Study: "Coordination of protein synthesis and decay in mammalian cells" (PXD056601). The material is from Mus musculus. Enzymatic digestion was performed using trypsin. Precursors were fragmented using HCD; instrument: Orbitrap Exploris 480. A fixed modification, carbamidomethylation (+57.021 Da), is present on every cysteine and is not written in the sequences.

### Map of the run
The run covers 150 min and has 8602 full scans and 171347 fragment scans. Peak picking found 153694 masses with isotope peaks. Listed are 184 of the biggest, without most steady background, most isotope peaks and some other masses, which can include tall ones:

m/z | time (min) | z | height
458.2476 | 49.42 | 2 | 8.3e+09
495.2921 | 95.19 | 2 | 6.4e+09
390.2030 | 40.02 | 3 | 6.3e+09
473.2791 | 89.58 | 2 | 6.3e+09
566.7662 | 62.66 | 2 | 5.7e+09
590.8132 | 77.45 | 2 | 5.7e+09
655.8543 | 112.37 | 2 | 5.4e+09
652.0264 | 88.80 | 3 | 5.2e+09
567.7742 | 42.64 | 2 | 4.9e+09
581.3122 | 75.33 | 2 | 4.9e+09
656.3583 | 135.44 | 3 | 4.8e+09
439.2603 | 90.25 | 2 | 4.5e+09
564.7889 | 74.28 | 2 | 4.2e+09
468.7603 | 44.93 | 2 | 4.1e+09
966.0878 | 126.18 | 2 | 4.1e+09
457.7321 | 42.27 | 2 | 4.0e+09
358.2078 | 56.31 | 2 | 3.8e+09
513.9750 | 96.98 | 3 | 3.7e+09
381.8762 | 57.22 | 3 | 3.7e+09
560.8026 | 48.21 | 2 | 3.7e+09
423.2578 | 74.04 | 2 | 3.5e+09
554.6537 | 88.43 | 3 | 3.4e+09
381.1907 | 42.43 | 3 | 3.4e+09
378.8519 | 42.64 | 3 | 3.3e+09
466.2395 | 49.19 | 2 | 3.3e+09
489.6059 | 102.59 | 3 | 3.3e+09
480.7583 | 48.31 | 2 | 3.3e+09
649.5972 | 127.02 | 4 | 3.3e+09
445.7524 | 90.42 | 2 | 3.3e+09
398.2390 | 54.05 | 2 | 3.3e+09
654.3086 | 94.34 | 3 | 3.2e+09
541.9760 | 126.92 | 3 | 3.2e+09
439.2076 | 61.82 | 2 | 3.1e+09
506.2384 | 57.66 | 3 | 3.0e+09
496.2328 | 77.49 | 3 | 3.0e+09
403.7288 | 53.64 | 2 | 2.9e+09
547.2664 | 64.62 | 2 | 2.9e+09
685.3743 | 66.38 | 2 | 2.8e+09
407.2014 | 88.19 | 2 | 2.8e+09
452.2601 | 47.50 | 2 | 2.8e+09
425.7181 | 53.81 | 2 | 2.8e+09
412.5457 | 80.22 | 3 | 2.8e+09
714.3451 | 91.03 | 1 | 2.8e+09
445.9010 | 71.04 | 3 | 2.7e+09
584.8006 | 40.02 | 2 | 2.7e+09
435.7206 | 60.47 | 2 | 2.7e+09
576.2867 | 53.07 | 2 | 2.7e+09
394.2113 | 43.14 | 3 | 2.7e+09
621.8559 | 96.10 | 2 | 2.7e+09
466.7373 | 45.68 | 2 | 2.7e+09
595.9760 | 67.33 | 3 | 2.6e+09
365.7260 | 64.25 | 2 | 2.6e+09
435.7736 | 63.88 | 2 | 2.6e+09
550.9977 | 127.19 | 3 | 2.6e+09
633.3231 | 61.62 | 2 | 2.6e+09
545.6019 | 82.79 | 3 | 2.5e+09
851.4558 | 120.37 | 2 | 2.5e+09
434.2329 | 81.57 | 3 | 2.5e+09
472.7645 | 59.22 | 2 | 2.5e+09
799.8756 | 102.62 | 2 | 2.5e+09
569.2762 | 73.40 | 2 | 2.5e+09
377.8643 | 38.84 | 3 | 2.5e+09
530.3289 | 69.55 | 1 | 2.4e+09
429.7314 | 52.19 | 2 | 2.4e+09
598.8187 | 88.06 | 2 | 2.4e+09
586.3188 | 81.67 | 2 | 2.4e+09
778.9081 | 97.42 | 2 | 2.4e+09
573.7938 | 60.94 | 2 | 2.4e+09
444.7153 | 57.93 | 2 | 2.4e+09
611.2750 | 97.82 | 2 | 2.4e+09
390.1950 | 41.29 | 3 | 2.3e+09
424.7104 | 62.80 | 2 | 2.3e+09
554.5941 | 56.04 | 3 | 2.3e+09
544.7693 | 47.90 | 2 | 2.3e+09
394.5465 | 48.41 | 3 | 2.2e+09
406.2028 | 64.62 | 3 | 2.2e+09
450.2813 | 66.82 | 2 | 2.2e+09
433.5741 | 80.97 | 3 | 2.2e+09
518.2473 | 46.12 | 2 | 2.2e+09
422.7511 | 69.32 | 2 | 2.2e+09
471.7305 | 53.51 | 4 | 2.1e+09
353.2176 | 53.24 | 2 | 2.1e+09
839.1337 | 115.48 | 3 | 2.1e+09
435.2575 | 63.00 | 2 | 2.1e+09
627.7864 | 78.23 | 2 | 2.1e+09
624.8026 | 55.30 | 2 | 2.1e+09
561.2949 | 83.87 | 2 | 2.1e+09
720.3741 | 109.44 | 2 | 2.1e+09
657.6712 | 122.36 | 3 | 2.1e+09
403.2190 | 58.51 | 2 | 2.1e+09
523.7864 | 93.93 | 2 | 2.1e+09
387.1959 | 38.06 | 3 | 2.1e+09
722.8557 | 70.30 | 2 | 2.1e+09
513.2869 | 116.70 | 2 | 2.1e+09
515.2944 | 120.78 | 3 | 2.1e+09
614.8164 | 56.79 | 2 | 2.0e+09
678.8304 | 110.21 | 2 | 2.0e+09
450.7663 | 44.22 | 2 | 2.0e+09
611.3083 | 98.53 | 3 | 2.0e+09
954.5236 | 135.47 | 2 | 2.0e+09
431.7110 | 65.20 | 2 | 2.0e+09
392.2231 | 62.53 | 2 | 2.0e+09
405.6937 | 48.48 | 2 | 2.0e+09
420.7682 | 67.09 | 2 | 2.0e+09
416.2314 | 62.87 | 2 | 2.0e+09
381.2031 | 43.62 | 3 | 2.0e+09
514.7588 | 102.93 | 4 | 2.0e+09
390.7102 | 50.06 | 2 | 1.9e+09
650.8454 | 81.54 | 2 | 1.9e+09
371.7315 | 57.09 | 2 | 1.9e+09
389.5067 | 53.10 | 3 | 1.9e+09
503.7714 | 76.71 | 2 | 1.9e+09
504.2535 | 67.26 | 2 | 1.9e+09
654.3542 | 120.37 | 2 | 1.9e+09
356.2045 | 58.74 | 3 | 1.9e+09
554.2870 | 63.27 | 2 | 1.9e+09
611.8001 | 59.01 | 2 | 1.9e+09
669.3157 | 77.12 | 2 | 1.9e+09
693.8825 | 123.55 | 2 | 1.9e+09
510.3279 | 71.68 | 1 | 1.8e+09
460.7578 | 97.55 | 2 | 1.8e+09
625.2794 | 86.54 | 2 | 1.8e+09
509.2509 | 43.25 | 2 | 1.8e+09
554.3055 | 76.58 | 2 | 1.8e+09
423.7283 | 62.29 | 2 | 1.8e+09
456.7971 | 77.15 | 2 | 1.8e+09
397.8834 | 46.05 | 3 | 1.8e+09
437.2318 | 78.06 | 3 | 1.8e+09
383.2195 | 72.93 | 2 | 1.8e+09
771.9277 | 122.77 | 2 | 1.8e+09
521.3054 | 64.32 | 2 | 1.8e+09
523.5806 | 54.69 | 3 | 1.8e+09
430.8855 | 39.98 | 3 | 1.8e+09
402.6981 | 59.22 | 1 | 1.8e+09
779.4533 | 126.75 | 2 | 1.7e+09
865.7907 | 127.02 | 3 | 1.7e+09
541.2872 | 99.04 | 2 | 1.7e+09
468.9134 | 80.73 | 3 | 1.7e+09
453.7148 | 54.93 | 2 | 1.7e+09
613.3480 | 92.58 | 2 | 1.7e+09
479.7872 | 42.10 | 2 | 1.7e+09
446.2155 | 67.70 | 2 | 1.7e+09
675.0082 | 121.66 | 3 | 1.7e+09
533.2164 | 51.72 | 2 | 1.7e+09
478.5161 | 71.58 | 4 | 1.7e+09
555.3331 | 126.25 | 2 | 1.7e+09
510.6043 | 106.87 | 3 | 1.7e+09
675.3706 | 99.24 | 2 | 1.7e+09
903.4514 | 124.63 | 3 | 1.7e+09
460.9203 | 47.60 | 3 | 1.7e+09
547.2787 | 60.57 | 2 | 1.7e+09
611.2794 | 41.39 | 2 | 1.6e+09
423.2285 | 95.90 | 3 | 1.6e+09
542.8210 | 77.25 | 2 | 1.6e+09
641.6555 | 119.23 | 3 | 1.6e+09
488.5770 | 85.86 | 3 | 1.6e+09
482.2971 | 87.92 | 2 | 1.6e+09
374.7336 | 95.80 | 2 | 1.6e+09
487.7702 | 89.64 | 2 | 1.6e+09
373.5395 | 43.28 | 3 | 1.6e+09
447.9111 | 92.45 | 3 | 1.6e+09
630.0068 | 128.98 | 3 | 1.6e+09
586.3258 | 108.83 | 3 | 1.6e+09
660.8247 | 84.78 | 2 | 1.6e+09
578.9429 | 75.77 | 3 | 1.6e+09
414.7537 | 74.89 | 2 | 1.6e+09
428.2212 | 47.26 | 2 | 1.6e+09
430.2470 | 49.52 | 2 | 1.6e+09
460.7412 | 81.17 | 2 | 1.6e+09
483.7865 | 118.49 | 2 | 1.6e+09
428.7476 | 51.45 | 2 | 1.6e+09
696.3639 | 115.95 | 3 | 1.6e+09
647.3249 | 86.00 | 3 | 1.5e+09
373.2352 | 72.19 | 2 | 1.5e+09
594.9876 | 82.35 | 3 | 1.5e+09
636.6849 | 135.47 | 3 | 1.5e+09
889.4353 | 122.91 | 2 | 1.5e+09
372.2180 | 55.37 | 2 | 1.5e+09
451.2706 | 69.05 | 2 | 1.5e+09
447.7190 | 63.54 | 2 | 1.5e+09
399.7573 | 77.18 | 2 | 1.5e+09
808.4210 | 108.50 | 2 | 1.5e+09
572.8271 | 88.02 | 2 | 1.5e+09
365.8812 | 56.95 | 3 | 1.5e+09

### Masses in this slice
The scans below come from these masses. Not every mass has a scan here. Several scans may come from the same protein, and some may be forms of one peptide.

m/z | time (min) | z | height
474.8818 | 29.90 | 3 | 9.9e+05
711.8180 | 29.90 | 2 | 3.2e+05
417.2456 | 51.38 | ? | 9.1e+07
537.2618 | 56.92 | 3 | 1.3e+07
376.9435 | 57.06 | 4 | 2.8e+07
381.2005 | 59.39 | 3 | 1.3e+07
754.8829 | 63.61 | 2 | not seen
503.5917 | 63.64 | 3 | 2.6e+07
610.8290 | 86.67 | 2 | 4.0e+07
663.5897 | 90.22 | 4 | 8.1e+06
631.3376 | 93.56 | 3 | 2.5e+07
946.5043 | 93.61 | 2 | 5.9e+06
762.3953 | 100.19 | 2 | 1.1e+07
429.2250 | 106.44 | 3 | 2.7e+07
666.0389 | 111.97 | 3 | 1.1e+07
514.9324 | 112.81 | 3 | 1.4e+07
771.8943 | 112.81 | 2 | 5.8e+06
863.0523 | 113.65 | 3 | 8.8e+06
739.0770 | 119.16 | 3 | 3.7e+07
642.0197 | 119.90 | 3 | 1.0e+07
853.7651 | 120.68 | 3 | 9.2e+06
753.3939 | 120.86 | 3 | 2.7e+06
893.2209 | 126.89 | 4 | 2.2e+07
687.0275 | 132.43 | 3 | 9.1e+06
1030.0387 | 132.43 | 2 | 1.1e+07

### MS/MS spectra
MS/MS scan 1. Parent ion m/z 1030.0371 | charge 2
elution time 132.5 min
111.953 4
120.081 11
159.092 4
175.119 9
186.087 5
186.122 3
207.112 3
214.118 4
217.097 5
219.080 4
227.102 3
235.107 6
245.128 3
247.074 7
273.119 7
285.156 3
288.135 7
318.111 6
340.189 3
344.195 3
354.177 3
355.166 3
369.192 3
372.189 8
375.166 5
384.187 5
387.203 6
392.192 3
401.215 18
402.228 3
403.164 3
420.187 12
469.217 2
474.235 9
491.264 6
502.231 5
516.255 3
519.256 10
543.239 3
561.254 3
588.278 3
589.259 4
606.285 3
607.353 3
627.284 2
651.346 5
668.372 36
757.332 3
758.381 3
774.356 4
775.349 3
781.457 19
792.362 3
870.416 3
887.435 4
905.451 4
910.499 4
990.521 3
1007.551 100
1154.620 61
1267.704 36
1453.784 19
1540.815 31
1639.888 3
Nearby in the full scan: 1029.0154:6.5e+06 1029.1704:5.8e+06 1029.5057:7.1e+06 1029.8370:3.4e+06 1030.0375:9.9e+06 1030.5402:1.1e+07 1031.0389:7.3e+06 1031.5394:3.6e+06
Possible peptides:
1. FSANVSWLFPELPGLPER 0.99
Protein: Putative hydroxypyruvate isomerase (Hyi, Q8R1F5)
Assignments: 1007.551 (y9) | 1154.620 (y10) | 668.372 (y6) | 1267.704 (y11) | 1540.815 (y13) | 781.457 (y7) | 1453.784 (y12) | 401.215 (y3) | 420.187 (b4) | 120.081 (imm F) | 519.256 (b5) | 175.119 (y1) | 372.189 (int(SANV)) | 288.135 (b3-H2O) | 273.119 (int(SAN)) | 235.107 (b2) | 387.203 (int(SWL)) | 491.264 (a5) | 502.231 (b5-NH3) | 384.187 (y3-NH3) | 186.087 (int(AN)) | 217.097 (b2-H2O) | 651.346 (y6-NH3) | 774.356 (b7-H2O) | 214.118 (int(NV)) | 589.259 (b6-NH3) | 905.451 (b8) | 159.092 (imm W) | 910.499 (y8) | 887.435 (b8-H2O) | 403.164 (b4-NH3) | 186.122 (int(NV-CO)) | 1639.888 (y14) | 227.102 (int(PE)) | 606.285 (b6) | 207.112 (a2) | 588.278 (b6-H2O) | 392.192 (a4) | 990.521 (y9-NH3) | 285.156 (int(ANV)) | 792.362 (b7) | 340.189 (int(PEL)) | 369.192 (int(SWL-H2O)) | 245.128 (int(FP))

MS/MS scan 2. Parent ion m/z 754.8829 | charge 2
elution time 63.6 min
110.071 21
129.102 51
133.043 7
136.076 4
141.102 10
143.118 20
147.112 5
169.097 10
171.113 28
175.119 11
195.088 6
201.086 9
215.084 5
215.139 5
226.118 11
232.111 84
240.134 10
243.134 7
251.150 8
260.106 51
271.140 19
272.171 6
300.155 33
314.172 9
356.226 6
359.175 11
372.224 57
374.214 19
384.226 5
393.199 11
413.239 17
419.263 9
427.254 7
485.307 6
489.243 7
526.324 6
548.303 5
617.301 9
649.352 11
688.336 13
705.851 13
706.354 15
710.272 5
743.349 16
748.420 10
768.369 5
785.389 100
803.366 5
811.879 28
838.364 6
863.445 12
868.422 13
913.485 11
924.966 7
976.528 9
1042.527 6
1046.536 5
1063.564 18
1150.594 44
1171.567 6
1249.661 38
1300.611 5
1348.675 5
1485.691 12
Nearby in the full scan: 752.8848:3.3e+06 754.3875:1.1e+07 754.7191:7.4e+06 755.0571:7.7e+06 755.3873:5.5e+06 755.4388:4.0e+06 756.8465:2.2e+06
Possible peptides:
1. CVVSSLDVTESGKK 0.99
Protein: Protein RRP5 homolog (Pdcd11, Q6NS46)
Assignments: 232.111 (a2) | 129.102 (y1-H2O) | 260.106 (b2) | 1150.594 (y11) | 1249.661 (y12) | 1063.564 (y10) | 863.445 (y8) | 649.352 (y6) | 359.175 (b3) | 748.420 (y7) | 976.528 (y9) | 419.263 (y4) | 133.043 (a1) | 147.112 (y1) | 548.303 (y5) | 1046.536 (y10-NH3)
Further peaks fit a co-eluting peptide: VAELILHGQEEEKPAQDQAR (3+), giving 171.113 (b2) | 175.119 (y1) | 300.155 (b3) | 374.214 (y3) | 413.239 (b4) | 489.243 (y4) | 526.324 (b5) | 617.301 (y5) | 688.336 (y6) | 785.389 (y7) | 913.485 (y8) | 1042.527 (y9) | 1171.567 (y10) | 1300.611 (y11) | 1348.675 (b12) | 1485.691 (y13)

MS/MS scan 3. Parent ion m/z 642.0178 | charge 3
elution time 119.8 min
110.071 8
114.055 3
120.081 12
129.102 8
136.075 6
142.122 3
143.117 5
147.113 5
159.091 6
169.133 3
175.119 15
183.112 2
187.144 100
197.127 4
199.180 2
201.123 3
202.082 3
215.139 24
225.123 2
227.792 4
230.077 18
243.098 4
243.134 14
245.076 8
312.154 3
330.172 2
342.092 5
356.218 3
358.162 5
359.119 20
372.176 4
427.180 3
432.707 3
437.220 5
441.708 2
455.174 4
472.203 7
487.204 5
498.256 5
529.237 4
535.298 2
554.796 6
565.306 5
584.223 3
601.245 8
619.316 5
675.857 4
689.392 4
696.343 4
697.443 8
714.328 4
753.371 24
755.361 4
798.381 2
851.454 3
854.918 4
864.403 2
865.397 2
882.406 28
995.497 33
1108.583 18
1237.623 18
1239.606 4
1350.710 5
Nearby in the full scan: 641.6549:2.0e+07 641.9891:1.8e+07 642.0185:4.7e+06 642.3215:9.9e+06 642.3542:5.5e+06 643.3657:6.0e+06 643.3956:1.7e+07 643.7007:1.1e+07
Possible peptides:
1. FVLTILELSVRPS[Phospho]ELK 0.35
Protein: Protein RRP5 homolog (Pdcd11, Q6NS46), if the peptide is right
Assignments: 995.497 (y8) | 1237.623 (y10) | 1108.583 (y9) | 120.081 (imm F) | 129.102 (y1-H2O) | 554.796 (y9²⁺) | 1350.710 (y11) | 498.256 (y8²⁺) | 619.316 (y10²⁺) | 147.113 (y1) | 675.857 (y11²⁺) | 356.218 (y6-H3PO4²⁺)

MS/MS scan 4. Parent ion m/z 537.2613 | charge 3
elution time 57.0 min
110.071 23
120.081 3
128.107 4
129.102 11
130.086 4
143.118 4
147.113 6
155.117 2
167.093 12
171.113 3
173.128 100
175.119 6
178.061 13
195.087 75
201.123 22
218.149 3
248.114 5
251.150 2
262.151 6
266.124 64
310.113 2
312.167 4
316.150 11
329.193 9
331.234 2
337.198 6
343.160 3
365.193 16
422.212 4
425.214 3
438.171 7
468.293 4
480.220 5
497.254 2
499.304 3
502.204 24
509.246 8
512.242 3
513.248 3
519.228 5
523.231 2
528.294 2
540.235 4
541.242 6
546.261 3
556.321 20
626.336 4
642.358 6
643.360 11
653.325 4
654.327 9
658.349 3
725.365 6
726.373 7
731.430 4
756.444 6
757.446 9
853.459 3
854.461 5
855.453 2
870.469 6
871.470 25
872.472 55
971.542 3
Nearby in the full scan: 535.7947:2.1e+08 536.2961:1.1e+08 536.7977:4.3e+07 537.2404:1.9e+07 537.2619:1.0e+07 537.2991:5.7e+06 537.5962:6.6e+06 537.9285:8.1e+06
Possible peptides:
1. GDHEKGEMGLGAVPGR 0.85
Protein: Putative hydroxypyruvate isomerase (Hyi, Q8R1F5)
Assignments: 110.071 (imm H) | 556.321 (y6) | 329.193 (y3) | 175.119 (y1) | 519.228 (b10-NH3²⁺) | 312.167 (y3-NH3) | 499.304 (y5) | 310.113 (b3)
Further peaks fit a co-eluting peptide: TVDLSSHLAK (2+), giving 147.113 (y1) | 201.123 (b2) | 218.149 (y2) | 316.150 (b3) | 331.234 (y3) | 468.293 (y4) | 642.358 (y6) | 870.469 (y8)

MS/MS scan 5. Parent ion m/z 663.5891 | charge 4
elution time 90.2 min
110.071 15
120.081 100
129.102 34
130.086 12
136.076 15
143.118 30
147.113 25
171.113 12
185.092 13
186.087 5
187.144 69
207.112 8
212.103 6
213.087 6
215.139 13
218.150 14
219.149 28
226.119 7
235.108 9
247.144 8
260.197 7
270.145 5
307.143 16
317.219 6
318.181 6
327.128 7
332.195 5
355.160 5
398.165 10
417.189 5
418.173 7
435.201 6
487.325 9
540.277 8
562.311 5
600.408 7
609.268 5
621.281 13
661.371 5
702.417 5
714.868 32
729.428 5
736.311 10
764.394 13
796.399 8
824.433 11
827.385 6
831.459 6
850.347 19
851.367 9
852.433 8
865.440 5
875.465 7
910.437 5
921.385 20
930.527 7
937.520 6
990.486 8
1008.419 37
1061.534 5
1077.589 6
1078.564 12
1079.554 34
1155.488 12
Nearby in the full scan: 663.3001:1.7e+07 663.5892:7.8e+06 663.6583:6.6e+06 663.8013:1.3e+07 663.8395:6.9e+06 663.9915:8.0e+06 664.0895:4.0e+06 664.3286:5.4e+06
Possible peptides:
1. TIMSDKFVTTPSEHFVEGQTVVAK 0.90
Protein: Protein RRP5 homolog (Pdcd11, Q6NS46)
Assignments: 120.081 (imm F) | 187.144 (a2) | 129.102 (y1-H2O) | 147.113 (y1) | 110.071 (imm H) | 218.150 (y2) | 764.394 (y14²⁺) | 215.139 (b2) | 130.086 (y1-NH3) | 930.527 (y9) | 317.219 (y3) | 1077.589 (y10) | 831.459 (y8) | 318.181 (a3) | 865.440 (y16²⁺) | 702.417 (y7)
Further peaks fit a co-eluting peptide: GLFSANDWQCK (2+), giving 171.113 (b2) | 307.143 (y2) | 435.201 (y3) | 621.281 (y4) | 736.311 (y5) | 850.347 (y6) | 921.385 (y7) | 1008.419 (y8) | 1155.488 (y9)

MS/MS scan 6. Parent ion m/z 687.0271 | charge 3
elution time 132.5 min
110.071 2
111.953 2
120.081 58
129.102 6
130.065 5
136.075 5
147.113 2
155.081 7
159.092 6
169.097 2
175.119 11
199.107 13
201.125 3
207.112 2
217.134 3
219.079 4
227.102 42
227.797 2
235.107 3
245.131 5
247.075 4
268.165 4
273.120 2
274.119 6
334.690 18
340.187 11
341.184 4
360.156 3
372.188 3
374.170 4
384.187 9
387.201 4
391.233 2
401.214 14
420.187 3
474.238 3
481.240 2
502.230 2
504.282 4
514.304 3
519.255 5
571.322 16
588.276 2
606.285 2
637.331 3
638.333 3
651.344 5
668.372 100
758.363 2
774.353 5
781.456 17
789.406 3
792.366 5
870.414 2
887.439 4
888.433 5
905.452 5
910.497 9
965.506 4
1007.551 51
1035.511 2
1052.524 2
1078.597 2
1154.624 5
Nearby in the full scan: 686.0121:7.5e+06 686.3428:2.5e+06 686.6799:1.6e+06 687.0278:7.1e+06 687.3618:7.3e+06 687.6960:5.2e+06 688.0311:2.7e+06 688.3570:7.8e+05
Same neutral mass as scan 1, in a different charge state and at about the same time. Shared peaks include scan 1's b8, y1, y3, y6, y7, y8, y9 and y10.
Possible peptides:
1. FSANVSWLFPELPGLPER 0.99
Protein: Putative hydroxypyruvate isomerase (Hyi, Q8R1F5)
Assignments: 668.372 (y6) | 120.081 (imm F) | 1007.551 (y9) | 227.102 (int(PE)) | 334.690 (y6²⁺) | 781.456 (y7) | 571.322 (y5) | 401.214 (y3) | 199.107 (int(PE-CO)) | 175.119 (y1) | 340.187 (int(PEL)) | 384.187 (y3-NH3) | 910.497 (y8) | 155.081 (int(PG)) | 159.092 (imm W) | 274.119 (int(SW)) | 519.255 (b5) | 888.433 (b8-NH3) | 651.344 (y6-NH3) | 792.366 (b7) | 1154.624 (y10) | 905.452 (b8) | 774.353 (b7-H2O) | 268.165 (int(LPG)) | 387.201 (int(SWL)) | 374.170 (int(FPE)) | 504.282 (y9²⁺) | 887.439 (b8-H2O) | 372.188 (int(SANV)) | 235.107 (b2) | 420.187 (b4) | 514.304 (y4) | 502.230 (b5-NH3) | 1052.524 (b9) | 207.112 (a2) | 273.120 (int(SAN)) | 391.233 (y7²⁺) | 588.276 (b6-H2O) | 606.285 (b6)

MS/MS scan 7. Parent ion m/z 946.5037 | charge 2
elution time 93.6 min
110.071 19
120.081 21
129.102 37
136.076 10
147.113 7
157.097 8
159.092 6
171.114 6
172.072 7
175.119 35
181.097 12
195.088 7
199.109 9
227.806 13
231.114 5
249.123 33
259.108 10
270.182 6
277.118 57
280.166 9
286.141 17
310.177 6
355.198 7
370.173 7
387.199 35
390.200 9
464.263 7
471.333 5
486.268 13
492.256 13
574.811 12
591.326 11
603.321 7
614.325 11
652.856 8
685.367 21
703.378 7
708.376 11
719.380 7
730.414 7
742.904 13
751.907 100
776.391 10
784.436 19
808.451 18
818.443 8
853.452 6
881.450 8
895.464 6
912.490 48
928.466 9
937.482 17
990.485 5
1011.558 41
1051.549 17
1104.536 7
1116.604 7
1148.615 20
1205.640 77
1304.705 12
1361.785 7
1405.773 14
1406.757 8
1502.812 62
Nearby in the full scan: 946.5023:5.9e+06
Possible peptides:
1. EFLPTVGHVQVAQVPDR 0.99
Protein: Putative hydroxypyruvate isomerase (Hyi, Q8R1F5)
Assignments: 751.907 (y14²⁺) | 1205.640 (y11) | 1502.812 (y14) | 277.118 (b2) | 912.490 (y8) | 1011.558 (y9) | 129.102 (int(VG-CO)) | 175.119 (y1) | 387.199 (y3) | 249.123 (a2) | 120.081 (imm F) | 685.367 (y6) | 1148.615 (y10) | 784.436 (y7) | 110.071 (imm H) | 808.451 (y15²⁺) | 492.256 (int(PTVGH)) | 742.904 (y14-H2O²⁺) | 486.268 (y4) | 1304.705 (y12) | 181.097 (int(PT-H2O)) | 574.811 (y10²⁺) | 591.326 (int(PTVGHV)) | 614.325 (y5) | 259.108 (b2-H2O) | 199.109 (int(PT)) | 390.200 (b3) | 157.097 (int(VG)) | 1406.757 (b13) | 652.856 (y12²⁺) | 881.450 (b8) | 355.198 (int(PTVG)) | 370.173 (y3-NH3) | 464.263 (int(HVQV)) | 603.321 (y11²⁺) | 703.378 (y13²⁺) | 195.088 (int(GH)) | 853.452 (a8) | 171.114 (int(VA)) | 895.464 (y8-NH3)

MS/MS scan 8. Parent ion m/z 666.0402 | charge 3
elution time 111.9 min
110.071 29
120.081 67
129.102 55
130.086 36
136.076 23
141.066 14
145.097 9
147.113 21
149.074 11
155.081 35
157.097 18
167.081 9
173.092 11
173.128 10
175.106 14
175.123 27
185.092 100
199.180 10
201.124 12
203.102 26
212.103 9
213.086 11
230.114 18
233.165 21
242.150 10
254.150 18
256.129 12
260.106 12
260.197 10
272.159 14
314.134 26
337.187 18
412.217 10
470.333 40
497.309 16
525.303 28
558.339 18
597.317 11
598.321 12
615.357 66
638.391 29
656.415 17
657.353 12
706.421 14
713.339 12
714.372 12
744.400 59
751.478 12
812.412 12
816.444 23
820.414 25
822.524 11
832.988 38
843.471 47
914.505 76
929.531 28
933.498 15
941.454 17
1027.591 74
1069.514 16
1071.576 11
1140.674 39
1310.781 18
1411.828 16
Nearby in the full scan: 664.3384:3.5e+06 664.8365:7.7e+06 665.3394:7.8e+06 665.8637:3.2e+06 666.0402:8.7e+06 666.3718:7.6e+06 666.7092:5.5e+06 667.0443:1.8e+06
Possible peptides:
1. TTEPGVTGLILAVEGPASKR 0.99
Protein: Protein RRP5 homolog (Pdcd11, Q6NS46)
Assignments: 185.092 (b2-H2O) | 914.505 (y9) | 1027.591 (y10) | 615.357 (y6) | 744.400 (y7) | 129.102 (int(GV-CO)) | 843.471 (y8) | 1140.674 (y11) | 832.988 (y17²⁺) | 155.081 (int(PG)) | 525.303 (int(PGVTGL)) | 314.134 (b3-H2O) | 203.102 (b2) | 157.097 (int(GV)) | 1310.781 (y13) | 254.150 (int(PGV)) | 558.339 (y5) | 1411.828 (y14) | 706.421 (y14²⁺) | 272.159 (int(TGL)) | 175.106 (a2) | 201.124 (int(VT)) | 256.129 (int(PAS)) | 173.128 (int(VT-CO)) | 412.217 (int(PGVTG))

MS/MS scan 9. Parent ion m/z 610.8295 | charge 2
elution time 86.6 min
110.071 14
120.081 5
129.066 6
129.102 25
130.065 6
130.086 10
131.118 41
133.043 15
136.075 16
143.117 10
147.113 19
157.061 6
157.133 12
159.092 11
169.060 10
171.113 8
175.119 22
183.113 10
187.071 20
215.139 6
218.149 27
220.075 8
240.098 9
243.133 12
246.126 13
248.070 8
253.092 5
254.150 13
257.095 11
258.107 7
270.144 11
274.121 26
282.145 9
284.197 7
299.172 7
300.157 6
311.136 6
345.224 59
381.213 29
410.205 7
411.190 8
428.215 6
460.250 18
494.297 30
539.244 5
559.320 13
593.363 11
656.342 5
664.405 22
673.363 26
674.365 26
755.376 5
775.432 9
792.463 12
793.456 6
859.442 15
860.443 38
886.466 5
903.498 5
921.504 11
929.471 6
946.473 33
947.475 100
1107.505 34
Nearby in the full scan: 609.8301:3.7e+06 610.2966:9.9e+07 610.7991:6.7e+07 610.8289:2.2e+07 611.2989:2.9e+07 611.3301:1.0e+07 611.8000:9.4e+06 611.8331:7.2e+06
Possible peptides:
1. EGLEQAVLYAK 0.99
Protein: Putative hydroxypyruvate isomerase (Hyi, Q8R1F5)
Assignments: 494.297 (y4) | 381.213 (y3) | 218.149 (y2) | 129.102 (y1-H2O) | 664.405 (y6) | 187.071 (b2) | 147.113 (y1) | 136.075 (imm Y) | 792.463 (y7) | 593.363 (y5) | 921.504 (y8) | 169.060 (b2-H2O) | 130.086 (y1-NH3) | 775.432 (y7-NH3) | 282.145 (b3-H2O) | 411.190 (b4-H2O) | 299.172 (int(QAV)) | 284.197 (int(AVL)) | 300.157 (b3) | 428.215 (int(GLEQ)) | 903.498 (y8-H2O) | 539.244 (b5-H2O)
Further peaks fit a co-eluting peptide: ICSWNVDGLR (2+), giving 175.119 (y1) | 274.121 (b2) | 345.224 (y3) | 460.250 (y4) | 559.320 (y5) | 673.363 (y6) | 859.442 (y7) | 946.473 (y8)

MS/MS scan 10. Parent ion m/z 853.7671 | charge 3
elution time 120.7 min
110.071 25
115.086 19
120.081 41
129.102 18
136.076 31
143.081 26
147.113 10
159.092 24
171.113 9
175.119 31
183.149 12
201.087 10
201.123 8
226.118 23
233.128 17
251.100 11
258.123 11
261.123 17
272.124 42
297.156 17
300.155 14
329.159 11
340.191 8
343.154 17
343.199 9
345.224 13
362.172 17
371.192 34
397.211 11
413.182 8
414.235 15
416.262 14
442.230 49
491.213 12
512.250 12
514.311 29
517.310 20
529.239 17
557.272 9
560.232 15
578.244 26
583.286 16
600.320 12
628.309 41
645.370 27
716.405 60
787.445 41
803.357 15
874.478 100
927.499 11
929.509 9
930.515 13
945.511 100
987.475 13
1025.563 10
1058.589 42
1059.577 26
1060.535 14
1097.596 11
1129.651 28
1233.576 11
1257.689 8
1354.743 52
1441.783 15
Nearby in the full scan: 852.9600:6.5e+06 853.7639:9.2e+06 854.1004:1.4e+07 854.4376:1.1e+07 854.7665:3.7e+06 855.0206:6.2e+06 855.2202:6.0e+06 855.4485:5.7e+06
Possible peptides:
1. AAEVAWPYTESPQALASAAQTAGLR 0.99
Protein: Putative hydroxypyruvate isomerase (Hyi, Q8R1F5)
Assignments: 945.511 (y10) | 874.478 (y9) | 716.405 (y7) | 1354.743 (y14) | 442.230 (b5) | 1058.589 (y11) | 272.124 (b3) | 628.309 (b6) | 787.445 (y8) | 371.192 (b4) | 175.119 (y1) | 136.076 (imm Y) | 645.370 (y6) | 143.081 (b2) | 578.244 (int(PYTES)) | 159.092 (imm W) | 226.118 (int(PQ)) | 517.310 (y5) | 115.086 (a2) | 362.172 (int(PYT)) | 297.156 (int(PQA)) | 261.123 (int(PY)) | 233.128 (int(PY-CO)) | 1441.783 (y15) | 414.235 (a5) | 300.155 (int(AEV)) | 416.262 (y4) | 345.224 (y3) | 491.213 (int(PYTE)) | 258.123 (int(AW)) | 927.499 (y10-H2O) | 201.087 (int(AE)) | 171.113 (int(VA)) | 343.199 (a4) | 1257.689 (y13)

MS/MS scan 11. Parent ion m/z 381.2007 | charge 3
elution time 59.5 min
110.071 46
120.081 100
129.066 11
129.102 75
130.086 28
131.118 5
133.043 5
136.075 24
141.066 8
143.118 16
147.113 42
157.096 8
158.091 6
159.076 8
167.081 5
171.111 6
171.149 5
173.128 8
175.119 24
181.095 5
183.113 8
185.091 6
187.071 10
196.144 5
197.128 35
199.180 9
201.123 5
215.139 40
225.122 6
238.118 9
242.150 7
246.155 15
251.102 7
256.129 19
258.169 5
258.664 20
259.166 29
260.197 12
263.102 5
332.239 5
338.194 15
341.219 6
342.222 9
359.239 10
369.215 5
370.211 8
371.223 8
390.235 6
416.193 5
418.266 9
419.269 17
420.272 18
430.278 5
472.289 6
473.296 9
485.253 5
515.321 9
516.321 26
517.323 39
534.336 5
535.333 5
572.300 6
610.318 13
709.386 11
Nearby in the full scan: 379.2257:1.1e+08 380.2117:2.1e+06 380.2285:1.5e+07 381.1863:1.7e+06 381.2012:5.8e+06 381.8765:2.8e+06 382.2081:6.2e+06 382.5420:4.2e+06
Possible peptides:
1. FDAVVGYKDK 0.99
Protein: Estradiol 17-beta-dehydrogenase 11 (Hsd17b11, Q9EQ06)
Assignments: 120.081 (imm F) | 129.102 (y1-H2O) | 147.113 (y1) | 130.086 (y1-NH3) | 136.075 (imm Y) | 610.318 (y5) | 709.386 (y6) | 390.235 (y3) | 263.102 (b2)

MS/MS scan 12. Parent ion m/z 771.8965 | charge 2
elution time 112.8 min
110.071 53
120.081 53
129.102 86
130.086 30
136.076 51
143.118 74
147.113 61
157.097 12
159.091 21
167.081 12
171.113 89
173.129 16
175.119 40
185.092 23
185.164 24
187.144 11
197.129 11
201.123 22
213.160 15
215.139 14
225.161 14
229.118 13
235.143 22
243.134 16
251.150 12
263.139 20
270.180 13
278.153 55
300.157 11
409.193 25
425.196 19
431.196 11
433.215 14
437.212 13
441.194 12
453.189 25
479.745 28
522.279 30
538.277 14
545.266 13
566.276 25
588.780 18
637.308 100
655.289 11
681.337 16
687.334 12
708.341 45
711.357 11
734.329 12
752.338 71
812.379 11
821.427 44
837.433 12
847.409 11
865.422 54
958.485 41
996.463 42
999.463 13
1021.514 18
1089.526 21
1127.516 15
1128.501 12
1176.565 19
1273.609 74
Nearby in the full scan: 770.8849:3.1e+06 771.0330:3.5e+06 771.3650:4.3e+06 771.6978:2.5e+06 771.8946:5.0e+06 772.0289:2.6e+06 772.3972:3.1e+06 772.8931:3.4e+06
Possible peptides:
1. GLVPSMHLADIMMK 0.99
Protein: Protein RRP5 homolog (Pdcd11, Q6NS46)
Assignments: 637.308 (y5) | 171.113 (b2) | 129.102 (y1-H2O) | 1273.609 (y11) | 143.118 (a2) | 147.113 (y1) | 278.153 (y2) | 110.071 (imm H) | 708.341 (y6) | 821.427 (y7) | 958.485 (y8) | 130.086 (y1-NH3) | 522.279 (y4) | 479.745 (y8²⁺) | 566.276 (int(PSMHL)) | 453.189 (int(PSMH)) | 409.193 (y3) | 185.164 (int(LV-CO)) | 185.092 (int(PS)) | 201.123 (int(DI-CO)) | 1089.526 (y9) | 1176.565 (y10) | 1021.514 (b10) | 588.780 (y10²⁺) | 213.160 (int(LV)) | 229.118 (int(DI)) | 545.266 (y9²⁺) | 270.180 (b3) | 437.212 (int(HLAD)) | 251.150 (int(HL)) | 157.097 (int(PS-CO)) | 167.081 (int(PS-H2O)) | 431.196 (int(ADIM)) | 197.129 (int(VP)) | 300.157 (int(LAD))

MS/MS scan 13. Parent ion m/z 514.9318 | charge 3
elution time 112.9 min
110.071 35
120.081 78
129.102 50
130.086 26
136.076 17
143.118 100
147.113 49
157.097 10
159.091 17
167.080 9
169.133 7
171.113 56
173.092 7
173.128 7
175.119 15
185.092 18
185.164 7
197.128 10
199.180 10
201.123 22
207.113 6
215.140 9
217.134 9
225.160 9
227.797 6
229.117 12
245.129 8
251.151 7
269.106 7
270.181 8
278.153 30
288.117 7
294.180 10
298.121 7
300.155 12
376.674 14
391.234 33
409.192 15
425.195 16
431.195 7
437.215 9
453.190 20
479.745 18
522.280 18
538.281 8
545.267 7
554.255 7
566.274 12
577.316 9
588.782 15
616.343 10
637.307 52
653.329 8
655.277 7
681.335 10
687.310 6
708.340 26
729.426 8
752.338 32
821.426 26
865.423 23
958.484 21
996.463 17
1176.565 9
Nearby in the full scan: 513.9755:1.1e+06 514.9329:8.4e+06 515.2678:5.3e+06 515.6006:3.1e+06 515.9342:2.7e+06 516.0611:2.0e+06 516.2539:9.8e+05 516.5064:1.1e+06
The same neutral mass as scan 12, at another charge and at about the same time. The peaks in common include that scan's y5, y6, y7, y8, y8²⁺, y9²⁺, y10 and y10²⁺.
Possible peptides:
1. GLVPSMHLADIMMK 0.99
Protein: Protein RRP5 homolog (Pdcd11, Q6NS46)
Assignments: 143.118 (a2) | 171.113 (b2) | 637.307 (y5) | 129.102 (y1-H2O) | 147.113 (y1) | 110.071 (imm H) | 278.153 (y2) | 708.340 (y6) | 130.086 (y1-NH3) | 821.426 (y7) | 201.123 (int(DI-CO)) | 958.484 (y8) | 453.190 (int(PSMH)) | 479.745 (y8²⁺) | 522.280 (y4) | 185.092 (int(PS)) | 409.192 (y3) | 588.782 (y10²⁺) | 229.117 (int(DI)) | 566.274 (int(PSMHL)) | 300.155 (int(LAD)) | 197.128 (int(VP)) | 157.097 (int(PS-CO)) | 167.080 (int(PS-H2O)) | 1176.565 (y10) | 437.215 (int(HLAD)) | 270.181 (b3) | 431.195 (int(ADIM)) | 269.106 (int(MH)) | 251.151 (int(HL)) | 545.267 (y9²⁺) | 169.133 (int(VP-CO))

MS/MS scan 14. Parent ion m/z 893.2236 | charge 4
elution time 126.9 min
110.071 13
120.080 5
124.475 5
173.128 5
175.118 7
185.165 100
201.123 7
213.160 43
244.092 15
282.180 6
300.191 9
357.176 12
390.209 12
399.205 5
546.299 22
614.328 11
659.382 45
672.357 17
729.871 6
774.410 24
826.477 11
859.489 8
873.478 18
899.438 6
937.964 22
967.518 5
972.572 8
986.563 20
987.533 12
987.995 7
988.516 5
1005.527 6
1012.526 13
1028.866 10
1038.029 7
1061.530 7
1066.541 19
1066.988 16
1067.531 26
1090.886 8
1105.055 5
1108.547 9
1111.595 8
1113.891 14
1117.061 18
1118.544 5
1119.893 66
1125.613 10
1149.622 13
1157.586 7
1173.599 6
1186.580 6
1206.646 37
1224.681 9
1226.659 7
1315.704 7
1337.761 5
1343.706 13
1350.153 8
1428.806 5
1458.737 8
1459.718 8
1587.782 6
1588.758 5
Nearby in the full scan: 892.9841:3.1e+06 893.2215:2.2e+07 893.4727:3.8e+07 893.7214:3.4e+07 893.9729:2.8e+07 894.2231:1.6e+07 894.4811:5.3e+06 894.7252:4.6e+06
Possible peptides:
1. VLSADALRPGMLLTGTVSSLEDHGYLVDIGVGGTR 0.99
Protein: Protein RRP5 homolog (Pdcd11, Q6NS46)
Assignments: 185.165 (a2) | 659.382 (y7) | 213.160 (b2) | 1206.646 (y12) | 774.410 (y8) | 546.299 (y6) | 937.964 (y18²⁺) | 986.563 (y10) | 1066.541 (y21²⁺) | 873.478 (y9) | 1117.061 (y22²⁺) | 672.357 (y13²⁺) | 110.071 (imm H) | 1149.622 (y11) | 1343.706 (y13) | 390.209 (y4) | 826.477 (b8) | 1028.866 (y30³⁺) | 1224.681 (b12) | 300.191 (b3) | 1108.547 (y22-NH3²⁺) | 1458.737 (y14) | 1111.595 (b11) | 201.123 (int(LS)) | 1038.029 (y20²⁺) | 175.118 (y1) | 1587.782 (y15) | 1173.599 (y23²⁺) | 282.180 (b3-H2O) | 729.871 (y14²⁺) | 1337.761 (b13) | 173.128 (int(LS-CO)) | 399.205 (int(PGML))

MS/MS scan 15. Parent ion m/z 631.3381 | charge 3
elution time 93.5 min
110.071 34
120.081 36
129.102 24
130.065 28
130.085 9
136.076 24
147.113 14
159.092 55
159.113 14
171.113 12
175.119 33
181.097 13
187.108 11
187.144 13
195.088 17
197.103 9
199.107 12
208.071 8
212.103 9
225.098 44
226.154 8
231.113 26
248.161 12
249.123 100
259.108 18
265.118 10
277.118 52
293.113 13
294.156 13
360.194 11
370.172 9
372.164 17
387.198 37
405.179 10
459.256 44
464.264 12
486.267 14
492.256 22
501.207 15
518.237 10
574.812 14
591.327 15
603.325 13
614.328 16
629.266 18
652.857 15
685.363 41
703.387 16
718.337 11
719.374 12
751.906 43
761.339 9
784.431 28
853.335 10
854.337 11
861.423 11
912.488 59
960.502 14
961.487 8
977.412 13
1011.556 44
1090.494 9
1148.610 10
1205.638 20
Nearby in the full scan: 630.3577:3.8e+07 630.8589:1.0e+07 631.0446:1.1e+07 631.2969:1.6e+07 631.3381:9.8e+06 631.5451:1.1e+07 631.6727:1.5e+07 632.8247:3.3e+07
Same neutral mass as scan 7, in a different charge state and at about the same time. Recurring here: that scan's y9, y10, y10²⁺, y11, y11²⁺, y12²⁺, y13²⁺ and y14²⁺.
Possible peptides:
1. EFLPTVGHVQVAQVPDR 0.99
Protein: Putative hydroxypyruvate isomerase (Hyi, Q8R1F5)
Assignments: 249.123 (a2) | 912.488 (y8) | 277.118 (b2) | 1011.556 (y9) | 751.906 (y14²⁺) | 685.363 (y6) | 387.198 (y3) | 120.081 (imm F) | 110.071 (imm H) | 175.119 (y1) | 784.431 (y7) | 492.256 (int(PTVGH)) | 1205.638 (y11) | 259.108 (b2-H2O) | 195.088 (int(GH)) | 614.328 (y5) | 703.387 (y13²⁺) | 652.857 (y12²⁺) | 591.327 (int(PTVGHV)) | 486.267 (y4) | 574.812 (y10²⁺) | 294.156 (int(VGH)) | 181.097 (int(PT-H2O)) | 603.325 (y11²⁺) | 171.113 (int(VA)) | 199.107 (int(PT)) | 464.264 (int(HVQV)) | 1148.610 (y10) | 370.172 (y3-NH3)
Further peaks fit a co-eluting peptide: SHFEQWGTLTDCVVMRDPNTK (4+), giving 147.113 (y1) | 225.098 (b2) | 248.161 (y2) | 372.164 (b3) | 459.256 (y4) | 501.207 (b4) | 629.266 (b5) | 861.423 (y7)

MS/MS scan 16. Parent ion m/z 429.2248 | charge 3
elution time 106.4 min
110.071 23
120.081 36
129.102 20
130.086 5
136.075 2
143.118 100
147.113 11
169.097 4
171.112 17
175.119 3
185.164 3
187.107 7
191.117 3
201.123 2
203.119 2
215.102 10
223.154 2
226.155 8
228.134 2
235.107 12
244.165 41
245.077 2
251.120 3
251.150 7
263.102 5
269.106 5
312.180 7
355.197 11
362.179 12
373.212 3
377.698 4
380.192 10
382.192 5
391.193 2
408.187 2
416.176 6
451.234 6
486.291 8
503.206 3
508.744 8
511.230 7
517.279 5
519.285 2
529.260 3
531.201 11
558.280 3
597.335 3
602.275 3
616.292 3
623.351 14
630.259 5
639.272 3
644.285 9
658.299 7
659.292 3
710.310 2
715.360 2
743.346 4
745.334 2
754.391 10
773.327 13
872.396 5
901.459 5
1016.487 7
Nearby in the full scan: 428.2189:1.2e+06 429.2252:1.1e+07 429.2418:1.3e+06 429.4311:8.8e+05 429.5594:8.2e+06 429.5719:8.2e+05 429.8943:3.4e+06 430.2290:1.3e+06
Possible peptides:
1. GLVDFMHLEPK 0.99
Protein: Protein RRP5 homolog (Pdcd11, Q6NS46)
Assignments: 143.118 (a2) | 244.165 (y2) | 120.081 (imm F) | 110.071 (imm H) | 129.102 (y1-H2O) | 171.112 (b2) | 623.351 (y5) | 362.179 (int(HLE-H2O)) | 235.107 (int(DF-CO)) | 147.113 (y1) | 531.201 (int(DFMH)) | 355.197 (y3-H2O) | 380.192 (int(HLE)) | 754.391 (y6) | 215.102 (int(VD)) | 508.744 (y8²⁺) | 226.155 (y2-H2O) | 486.291 (y4) | 511.230 (int(MHLE)) | 251.150 (int(HL)) | 187.107 (y3²⁺) | 1016.487 (y8) | 312.180 (y5²⁺) | 451.234 (y7²⁺) | 416.176 (int(FMH)) | 901.459 (y7) | 263.102 (int(DF)) | 382.192 (int(MHL)) | 269.106 (int(MH)) | 130.086 (y1-NH3) | 377.698 (y6²⁺) | 529.260 (int(FMHL)) | 373.212 (y3) | 558.280 (y9²⁺) | 223.154 (int(HL-CO))

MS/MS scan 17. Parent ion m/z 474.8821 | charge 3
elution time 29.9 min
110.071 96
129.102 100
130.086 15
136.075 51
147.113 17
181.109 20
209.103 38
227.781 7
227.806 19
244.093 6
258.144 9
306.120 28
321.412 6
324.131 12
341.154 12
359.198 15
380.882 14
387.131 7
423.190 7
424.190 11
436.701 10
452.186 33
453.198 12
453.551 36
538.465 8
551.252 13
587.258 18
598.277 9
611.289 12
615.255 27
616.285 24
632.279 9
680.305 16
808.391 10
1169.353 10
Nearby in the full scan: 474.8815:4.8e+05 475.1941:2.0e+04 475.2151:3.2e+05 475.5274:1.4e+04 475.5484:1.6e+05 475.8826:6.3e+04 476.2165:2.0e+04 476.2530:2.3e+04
Possible peptides:
1. HADQYKEQM[Oxidation]EK 0.99
Protein: Myosin-10 (Myh10, Q61879)
Assignments: 129.102 (y1-H2O) | 110.071 (imm H) | 136.075 (imm Y) | 209.103 (b2) | 453.551 (precursor-CH4SO³⁺) | 452.186 (b4) | 306.120 (b3-H2O) | 615.255 (b5) | 181.109 (a2) | 587.258 (a5) | 147.113 (y1) | 680.305 (y5) | 130.086 (y1-NH3) | 551.252 (y4) | 324.131 (b3) | 808.391 (y6) | 436.701 (b7²⁺) | 258.144 (y2-H2O) | 423.190 (y3) | 244.093 (int(DQ))

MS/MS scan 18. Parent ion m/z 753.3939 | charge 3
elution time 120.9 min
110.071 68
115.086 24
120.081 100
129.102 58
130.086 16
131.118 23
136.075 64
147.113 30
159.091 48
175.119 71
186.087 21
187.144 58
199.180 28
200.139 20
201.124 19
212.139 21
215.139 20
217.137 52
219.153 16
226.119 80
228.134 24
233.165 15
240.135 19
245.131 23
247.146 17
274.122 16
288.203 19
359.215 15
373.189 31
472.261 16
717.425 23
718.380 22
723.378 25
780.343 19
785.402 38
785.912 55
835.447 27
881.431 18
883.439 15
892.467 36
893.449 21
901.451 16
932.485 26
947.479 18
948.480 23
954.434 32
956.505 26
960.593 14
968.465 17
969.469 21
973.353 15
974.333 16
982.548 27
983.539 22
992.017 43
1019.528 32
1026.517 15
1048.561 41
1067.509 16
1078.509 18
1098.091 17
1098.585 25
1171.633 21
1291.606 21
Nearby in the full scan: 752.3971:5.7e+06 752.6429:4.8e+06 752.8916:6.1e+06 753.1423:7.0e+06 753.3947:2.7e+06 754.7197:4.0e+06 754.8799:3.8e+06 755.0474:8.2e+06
Possible peptides:
1. ANKLQNELDNVSTLLEEAEK 0.50
Protein: Myosin-10 (Myh10, Q61879), if the peptide is right
Assignments: 129.102 (y1-H2O) | 992.017 (b18²⁺) | 1019.528 (y9) | 147.113 (y1) | 932.485 (y8) | 956.505 (b17²⁺) | 186.087 (b2) | 947.479 (b17-H2O²⁺) | 130.086 (y1-NH3) | 1026.517 (b9) | 883.439 (b16-NH3²⁺)

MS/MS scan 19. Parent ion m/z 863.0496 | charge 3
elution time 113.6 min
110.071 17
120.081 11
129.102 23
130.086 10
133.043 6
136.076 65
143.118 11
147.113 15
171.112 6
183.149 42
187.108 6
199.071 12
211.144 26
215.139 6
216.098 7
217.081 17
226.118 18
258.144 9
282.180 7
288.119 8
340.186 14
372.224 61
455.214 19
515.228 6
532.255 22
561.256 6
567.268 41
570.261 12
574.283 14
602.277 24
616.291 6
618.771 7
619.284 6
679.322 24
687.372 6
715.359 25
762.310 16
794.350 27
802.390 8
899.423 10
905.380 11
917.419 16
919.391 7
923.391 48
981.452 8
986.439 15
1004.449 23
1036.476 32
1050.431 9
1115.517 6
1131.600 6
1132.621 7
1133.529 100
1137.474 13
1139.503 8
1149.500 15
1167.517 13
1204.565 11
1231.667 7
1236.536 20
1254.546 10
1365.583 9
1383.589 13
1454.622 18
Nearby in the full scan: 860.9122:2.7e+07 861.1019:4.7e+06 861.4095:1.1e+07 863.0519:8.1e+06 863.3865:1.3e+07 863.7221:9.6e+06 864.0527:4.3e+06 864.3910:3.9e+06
Possible peptides:
1. VSMFHLSDSYSEAPLEDFCPQK 0.99
Protein: Protein RRP5 homolog (Pdcd11, Q6NS46)
Assignments: 1133.529 (y9) | 136.076 (imm Y) | 372.224 (y3) | 923.391 (y7) | 183.149 (int(PL-CO)) | 567.268 (y9²⁺) | 1036.476 (y8) | 794.350 (y6) | 211.144 (int(PL)) | 715.359 (b6) | 602.277 (b5) | 679.322 (y5) | 129.102 (y1-H2O) | 1004.449 (b9) | 532.255 (y4) | 1236.536 (b11-H2O) | 455.214 (int(PLED)) | 226.118 (int(PQ)) | 1454.622 (b13) | 217.081 (int(SE)) | 110.071 (imm H) | 917.419 (b8) | 762.310 (int(PLEDFC)) | 147.113 (y1) | 1149.500 (b10-H2O) | 986.439 (b9-H2O) | 340.186 (int(PLE)) | 574.283 (a5) | 1383.589 (b12) | 1167.517 (b10) | 199.071 (int(SE-H2O)) | 120.081 (imm F) | 1204.565 (y10) | 905.380 (y7-H2O) | 1254.546 (b11) | 130.086 (y1-NH3) | 1365.583 (b12-H2O) | 258.144 (y2-NH3) | 288.119 (int(SEA)) | 802.390 (b7) | 618.771 (b11-H2O²⁺) | 282.180 (int(APL)) | 187.108 (b2) | 515.228 (y4-NH3) | 133.043 (imm C(cam)) | 1115.517 (y9-H2O)

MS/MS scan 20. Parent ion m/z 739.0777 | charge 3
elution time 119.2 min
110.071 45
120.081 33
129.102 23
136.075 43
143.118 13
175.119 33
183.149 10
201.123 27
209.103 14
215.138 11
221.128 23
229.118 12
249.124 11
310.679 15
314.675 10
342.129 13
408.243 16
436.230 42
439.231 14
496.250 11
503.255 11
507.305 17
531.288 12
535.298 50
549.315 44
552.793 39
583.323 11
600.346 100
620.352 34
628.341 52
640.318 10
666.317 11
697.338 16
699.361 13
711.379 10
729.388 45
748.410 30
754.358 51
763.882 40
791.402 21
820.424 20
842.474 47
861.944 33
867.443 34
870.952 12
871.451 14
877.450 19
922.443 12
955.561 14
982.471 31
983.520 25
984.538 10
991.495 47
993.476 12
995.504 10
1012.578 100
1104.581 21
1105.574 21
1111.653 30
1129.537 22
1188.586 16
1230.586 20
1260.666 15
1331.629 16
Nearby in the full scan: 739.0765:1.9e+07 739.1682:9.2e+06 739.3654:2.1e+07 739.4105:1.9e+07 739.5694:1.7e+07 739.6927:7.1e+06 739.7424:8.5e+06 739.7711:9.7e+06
Possible peptides:
1. HAAGVLAQENLVGLLEPINTR 0.99
Protein: Putative hydroxypyruvate isomerase (Hyi, Q8R1F5)
Assignments: 1012.578 (y9) | 600.346 (y5) | 842.474 (y7) | 991.495 (b10) | 729.388 (y6) | 110.071 (imm H) | 549.315 (b6) | 436.230 (b5) | 552.793 (b11²⁺) | 620.352 (b7) | 175.119 (y1) | 1111.653 (y10) | 748.410 (b8) | 1104.581 (b11) | 877.450 (b9) | 310.679 (b7²⁺) | 1260.666 (b13) | 439.231 (b9²⁺) | 955.561 (y8) | 209.103 (b2) | 496.250 (b10²⁺) | 583.323 (y5-NH3) | 711.379 (y6-H2O)
Further peaks fit a co-eluting peptide: LGQHVPTLHPTSEELTIAGMTFTTFDLGGHEQAR (5+), giving 503.255 (y4) | 535.298 (b5) | 640.318 (y5) | 697.338 (y6) | 754.358 (y7) | 867.443 (y8) | 982.471 (y9) | 1129.537 (y10) | 1230.586 (y11) | 1331.629 (y12)

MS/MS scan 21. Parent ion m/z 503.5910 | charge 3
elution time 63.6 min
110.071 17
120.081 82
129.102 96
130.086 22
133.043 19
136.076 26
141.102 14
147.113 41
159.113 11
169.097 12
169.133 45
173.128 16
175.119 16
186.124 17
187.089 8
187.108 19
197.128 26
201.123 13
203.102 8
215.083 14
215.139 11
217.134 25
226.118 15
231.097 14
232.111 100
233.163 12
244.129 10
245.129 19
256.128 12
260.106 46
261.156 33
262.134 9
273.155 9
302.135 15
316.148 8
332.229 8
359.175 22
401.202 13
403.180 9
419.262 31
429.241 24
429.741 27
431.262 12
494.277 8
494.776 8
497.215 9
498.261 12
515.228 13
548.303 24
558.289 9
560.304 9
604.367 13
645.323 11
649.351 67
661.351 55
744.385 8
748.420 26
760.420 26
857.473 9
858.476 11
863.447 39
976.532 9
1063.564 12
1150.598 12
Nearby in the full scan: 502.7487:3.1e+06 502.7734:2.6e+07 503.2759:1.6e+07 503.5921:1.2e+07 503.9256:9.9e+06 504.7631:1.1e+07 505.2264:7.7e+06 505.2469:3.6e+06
Same neutral mass as scan 2, in a different charge state and at about the same time. Shared peaks include that scan's y4, y5, y6, y7, y8, y9, y10 and y11.
Possible peptides:
1. CVVSSLDVTESGKK 0.99
Protein: Protein RRP5 homolog (Pdcd11, Q6NS46)
Assignments: 232.111 (a2) | 129.102 (y1-H2O) | 649.351 (y6) | 260.106 (b2) | 147.113 (y1) | 863.447 (y8) | 419.262 (y4) | 748.420 (y7) | 548.303 (y5) | 359.175 (b3) | 130.086 (y1-NH3) | 133.043 (a1) | 515.228 (b5-H2O) | 1150.598 (y11) | 1063.564 (y10) | 403.180 (int(SSLD)) | 976.532 (y9) | 273.155 (int(SGK)) | 332.229 (y3) | 316.148 (int(SLD))
Further peaks fit a co-eluting peptide: FPVTEAVNK (2+), giving 245.129 (b2) | 261.156 (y2) | 431.262 (y4) | 560.304 (y5) | 645.323 (b6) | 661.351 (y6) | 760.420 (y7) | 857.473 (y8)

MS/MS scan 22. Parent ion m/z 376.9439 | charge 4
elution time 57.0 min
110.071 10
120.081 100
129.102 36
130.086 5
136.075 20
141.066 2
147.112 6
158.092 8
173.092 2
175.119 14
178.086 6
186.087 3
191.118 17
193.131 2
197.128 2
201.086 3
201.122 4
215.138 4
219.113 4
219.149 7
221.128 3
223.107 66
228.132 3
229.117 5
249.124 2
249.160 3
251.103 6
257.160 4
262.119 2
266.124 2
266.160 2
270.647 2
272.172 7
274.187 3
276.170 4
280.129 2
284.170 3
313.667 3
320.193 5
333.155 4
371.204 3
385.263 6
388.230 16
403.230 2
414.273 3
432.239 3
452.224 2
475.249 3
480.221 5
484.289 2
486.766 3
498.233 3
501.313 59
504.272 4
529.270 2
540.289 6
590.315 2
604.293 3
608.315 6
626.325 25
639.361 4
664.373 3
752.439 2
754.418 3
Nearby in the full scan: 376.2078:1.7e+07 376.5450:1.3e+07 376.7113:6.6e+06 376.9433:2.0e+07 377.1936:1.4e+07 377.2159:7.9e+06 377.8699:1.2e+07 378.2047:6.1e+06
Possible peptides:
1. AFNAEAFKPGSTHK 0.99
Protein: Protein RRP5 homolog (Pdcd11, Q6NS46)
Assignments: 120.081 (imm F) | 129.102 (y1-H2O) | 626.325 (y6) | 191.118 (a2) | 110.071 (imm H) | 608.315 (y6-H2O) | 147.112 (y1) | 130.086 (y1-NH3) | 480.221 (int(PGSTH)) | 219.113 (b2) | 333.155 (b3) | 313.667 (y6²⁺) | 486.766 (y9²⁺) | 284.170 (y2) | 754.418 (y7) | 529.270 (y5) | 266.160 (y2-H2O)

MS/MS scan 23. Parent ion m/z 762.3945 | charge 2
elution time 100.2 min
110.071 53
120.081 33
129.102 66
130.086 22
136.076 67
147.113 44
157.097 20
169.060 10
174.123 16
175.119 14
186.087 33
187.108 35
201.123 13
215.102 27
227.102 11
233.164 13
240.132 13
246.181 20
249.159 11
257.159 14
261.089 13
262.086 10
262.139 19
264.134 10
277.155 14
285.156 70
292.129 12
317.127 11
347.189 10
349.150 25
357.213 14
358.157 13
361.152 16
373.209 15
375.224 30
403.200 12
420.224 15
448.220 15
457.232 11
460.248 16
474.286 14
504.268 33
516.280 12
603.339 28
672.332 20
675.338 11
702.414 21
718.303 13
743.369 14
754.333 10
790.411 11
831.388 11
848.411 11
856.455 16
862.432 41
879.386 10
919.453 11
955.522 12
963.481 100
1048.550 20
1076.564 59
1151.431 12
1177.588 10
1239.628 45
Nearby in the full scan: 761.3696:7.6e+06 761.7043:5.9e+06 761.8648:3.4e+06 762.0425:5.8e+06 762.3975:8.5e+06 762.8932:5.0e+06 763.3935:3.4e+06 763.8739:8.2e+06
Possible peptides:
1. VGQYLTCVVEEVK 0.99
Protein: Protein RRP5 homolog (Pdcd11, Q6NS46)
Assignments: 963.481 (y8) | 285.156 (b3) | 136.076 (imm Y) | 129.102 (a2) | 1076.564 (y9) | 1239.628 (y10) | 147.113 (y1) | 862.432 (y7) | 186.087 (int(GQ)) | 504.268 (y4) | 375.224 (y3) | 603.339 (y5) | 349.150 (int(GQY)) | 130.086 (y1-NH3) | 246.181 (y2) | 157.097 (b2) | 361.152 (int(TCV)) | 448.220 (b4) | 420.224 (a4) | 357.213 (y3-H2O) | 257.159 (a3) | 277.155 (int(YL)) | 292.129 (int(QY)) | 249.159 (int(YL-CO)) | 675.338 (y11-H2O²⁺) | 457.232 (int(VVEE)) | 264.134 (int(QY-CO)) | 262.086 (int(TC))

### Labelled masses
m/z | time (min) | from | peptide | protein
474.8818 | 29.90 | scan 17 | HADQYKEQM[Oxidation]EK | Myh10
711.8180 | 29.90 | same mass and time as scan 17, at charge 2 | HADQYKEQM[Oxidation]EK | Myh10
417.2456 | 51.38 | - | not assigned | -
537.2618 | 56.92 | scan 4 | GDHEKGEMGLGAVPGR | Hyi
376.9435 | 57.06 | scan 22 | AFNAEAFKPGSTHK | Pdcd11
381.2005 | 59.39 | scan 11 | FDAVVGYKDK | Hsd17b11
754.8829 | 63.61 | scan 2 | CVVSSLDVTESGKK | Pdcd11
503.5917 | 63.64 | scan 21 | CVVSSLDVTESGKK | Pdcd11
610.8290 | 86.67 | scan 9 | EGLEQAVLYAK | Hyi
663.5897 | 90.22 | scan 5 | TIMSDKFVTTPSEHFVEGQTVVAK | Pdcd11
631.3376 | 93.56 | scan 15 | EFLPTVGHVQVAQVPDR | Hyi
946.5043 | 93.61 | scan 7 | EFLPTVGHVQVAQVPDR | Hyi
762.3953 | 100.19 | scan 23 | VGQYLTCVVEEVK | Pdcd11
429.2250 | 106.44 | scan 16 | GLVDFMHLEPK | Pdcd11
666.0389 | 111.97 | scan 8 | TTEPGVTGLILAVEGPASKR | Pdcd11
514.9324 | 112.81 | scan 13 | GLVPSMHLADIMMK | Pdcd11
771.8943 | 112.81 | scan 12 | GLVPSMHLADIMMK | Pdcd11
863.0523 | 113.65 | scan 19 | VSMFHLSDSYSEAPLEDFCPQK | Pdcd11
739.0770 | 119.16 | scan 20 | HAAGVLAQENLVGLLEPINTR | Hyi
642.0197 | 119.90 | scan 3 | FVLTILELSVRPS[Phospho]ELK (only a guess) | Pdcd11, if the peptide is right
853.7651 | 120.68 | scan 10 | AAEVAWPYTESPQALASAAQTAGLR | Hyi
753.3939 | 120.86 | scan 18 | ANKLQNELDNVSTLLEEAEK (only a guess) | Myh10, if the peptide is right
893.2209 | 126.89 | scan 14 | VLSADALRPGMLLTGTVSSLEDHGYLVDIGVGGTR | Pdcd11
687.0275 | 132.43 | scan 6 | FSANVSWLFPELPGLPER | Hyi
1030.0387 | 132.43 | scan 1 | FSANVSWLFPELPGLPER | Hyi

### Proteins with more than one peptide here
- Scans 1, 4, 6, 7, 9, 10, 15 and 20: 6 peptides of Putative hydroxypyruvate isomerase (Hyi, Q8R1F5). These scans cover residues 6-23, 34-58, 67-82, 88-98, 135-155 and 203-219 of its 277 residues.
- Scans 2, 5, 8, 12, 13, 14, 16, 19, 21, 22 and 23: 9 peptides of Protein RRP5 homolog (Pdcd11, Q6NS46). These scans cover residues 151-164, 178-212, 235-247, 306-316, 405-418, 478-491, 759-782, 982-1001 and 1269-1290 of its 1862 residues. Scan 3 may belong here too.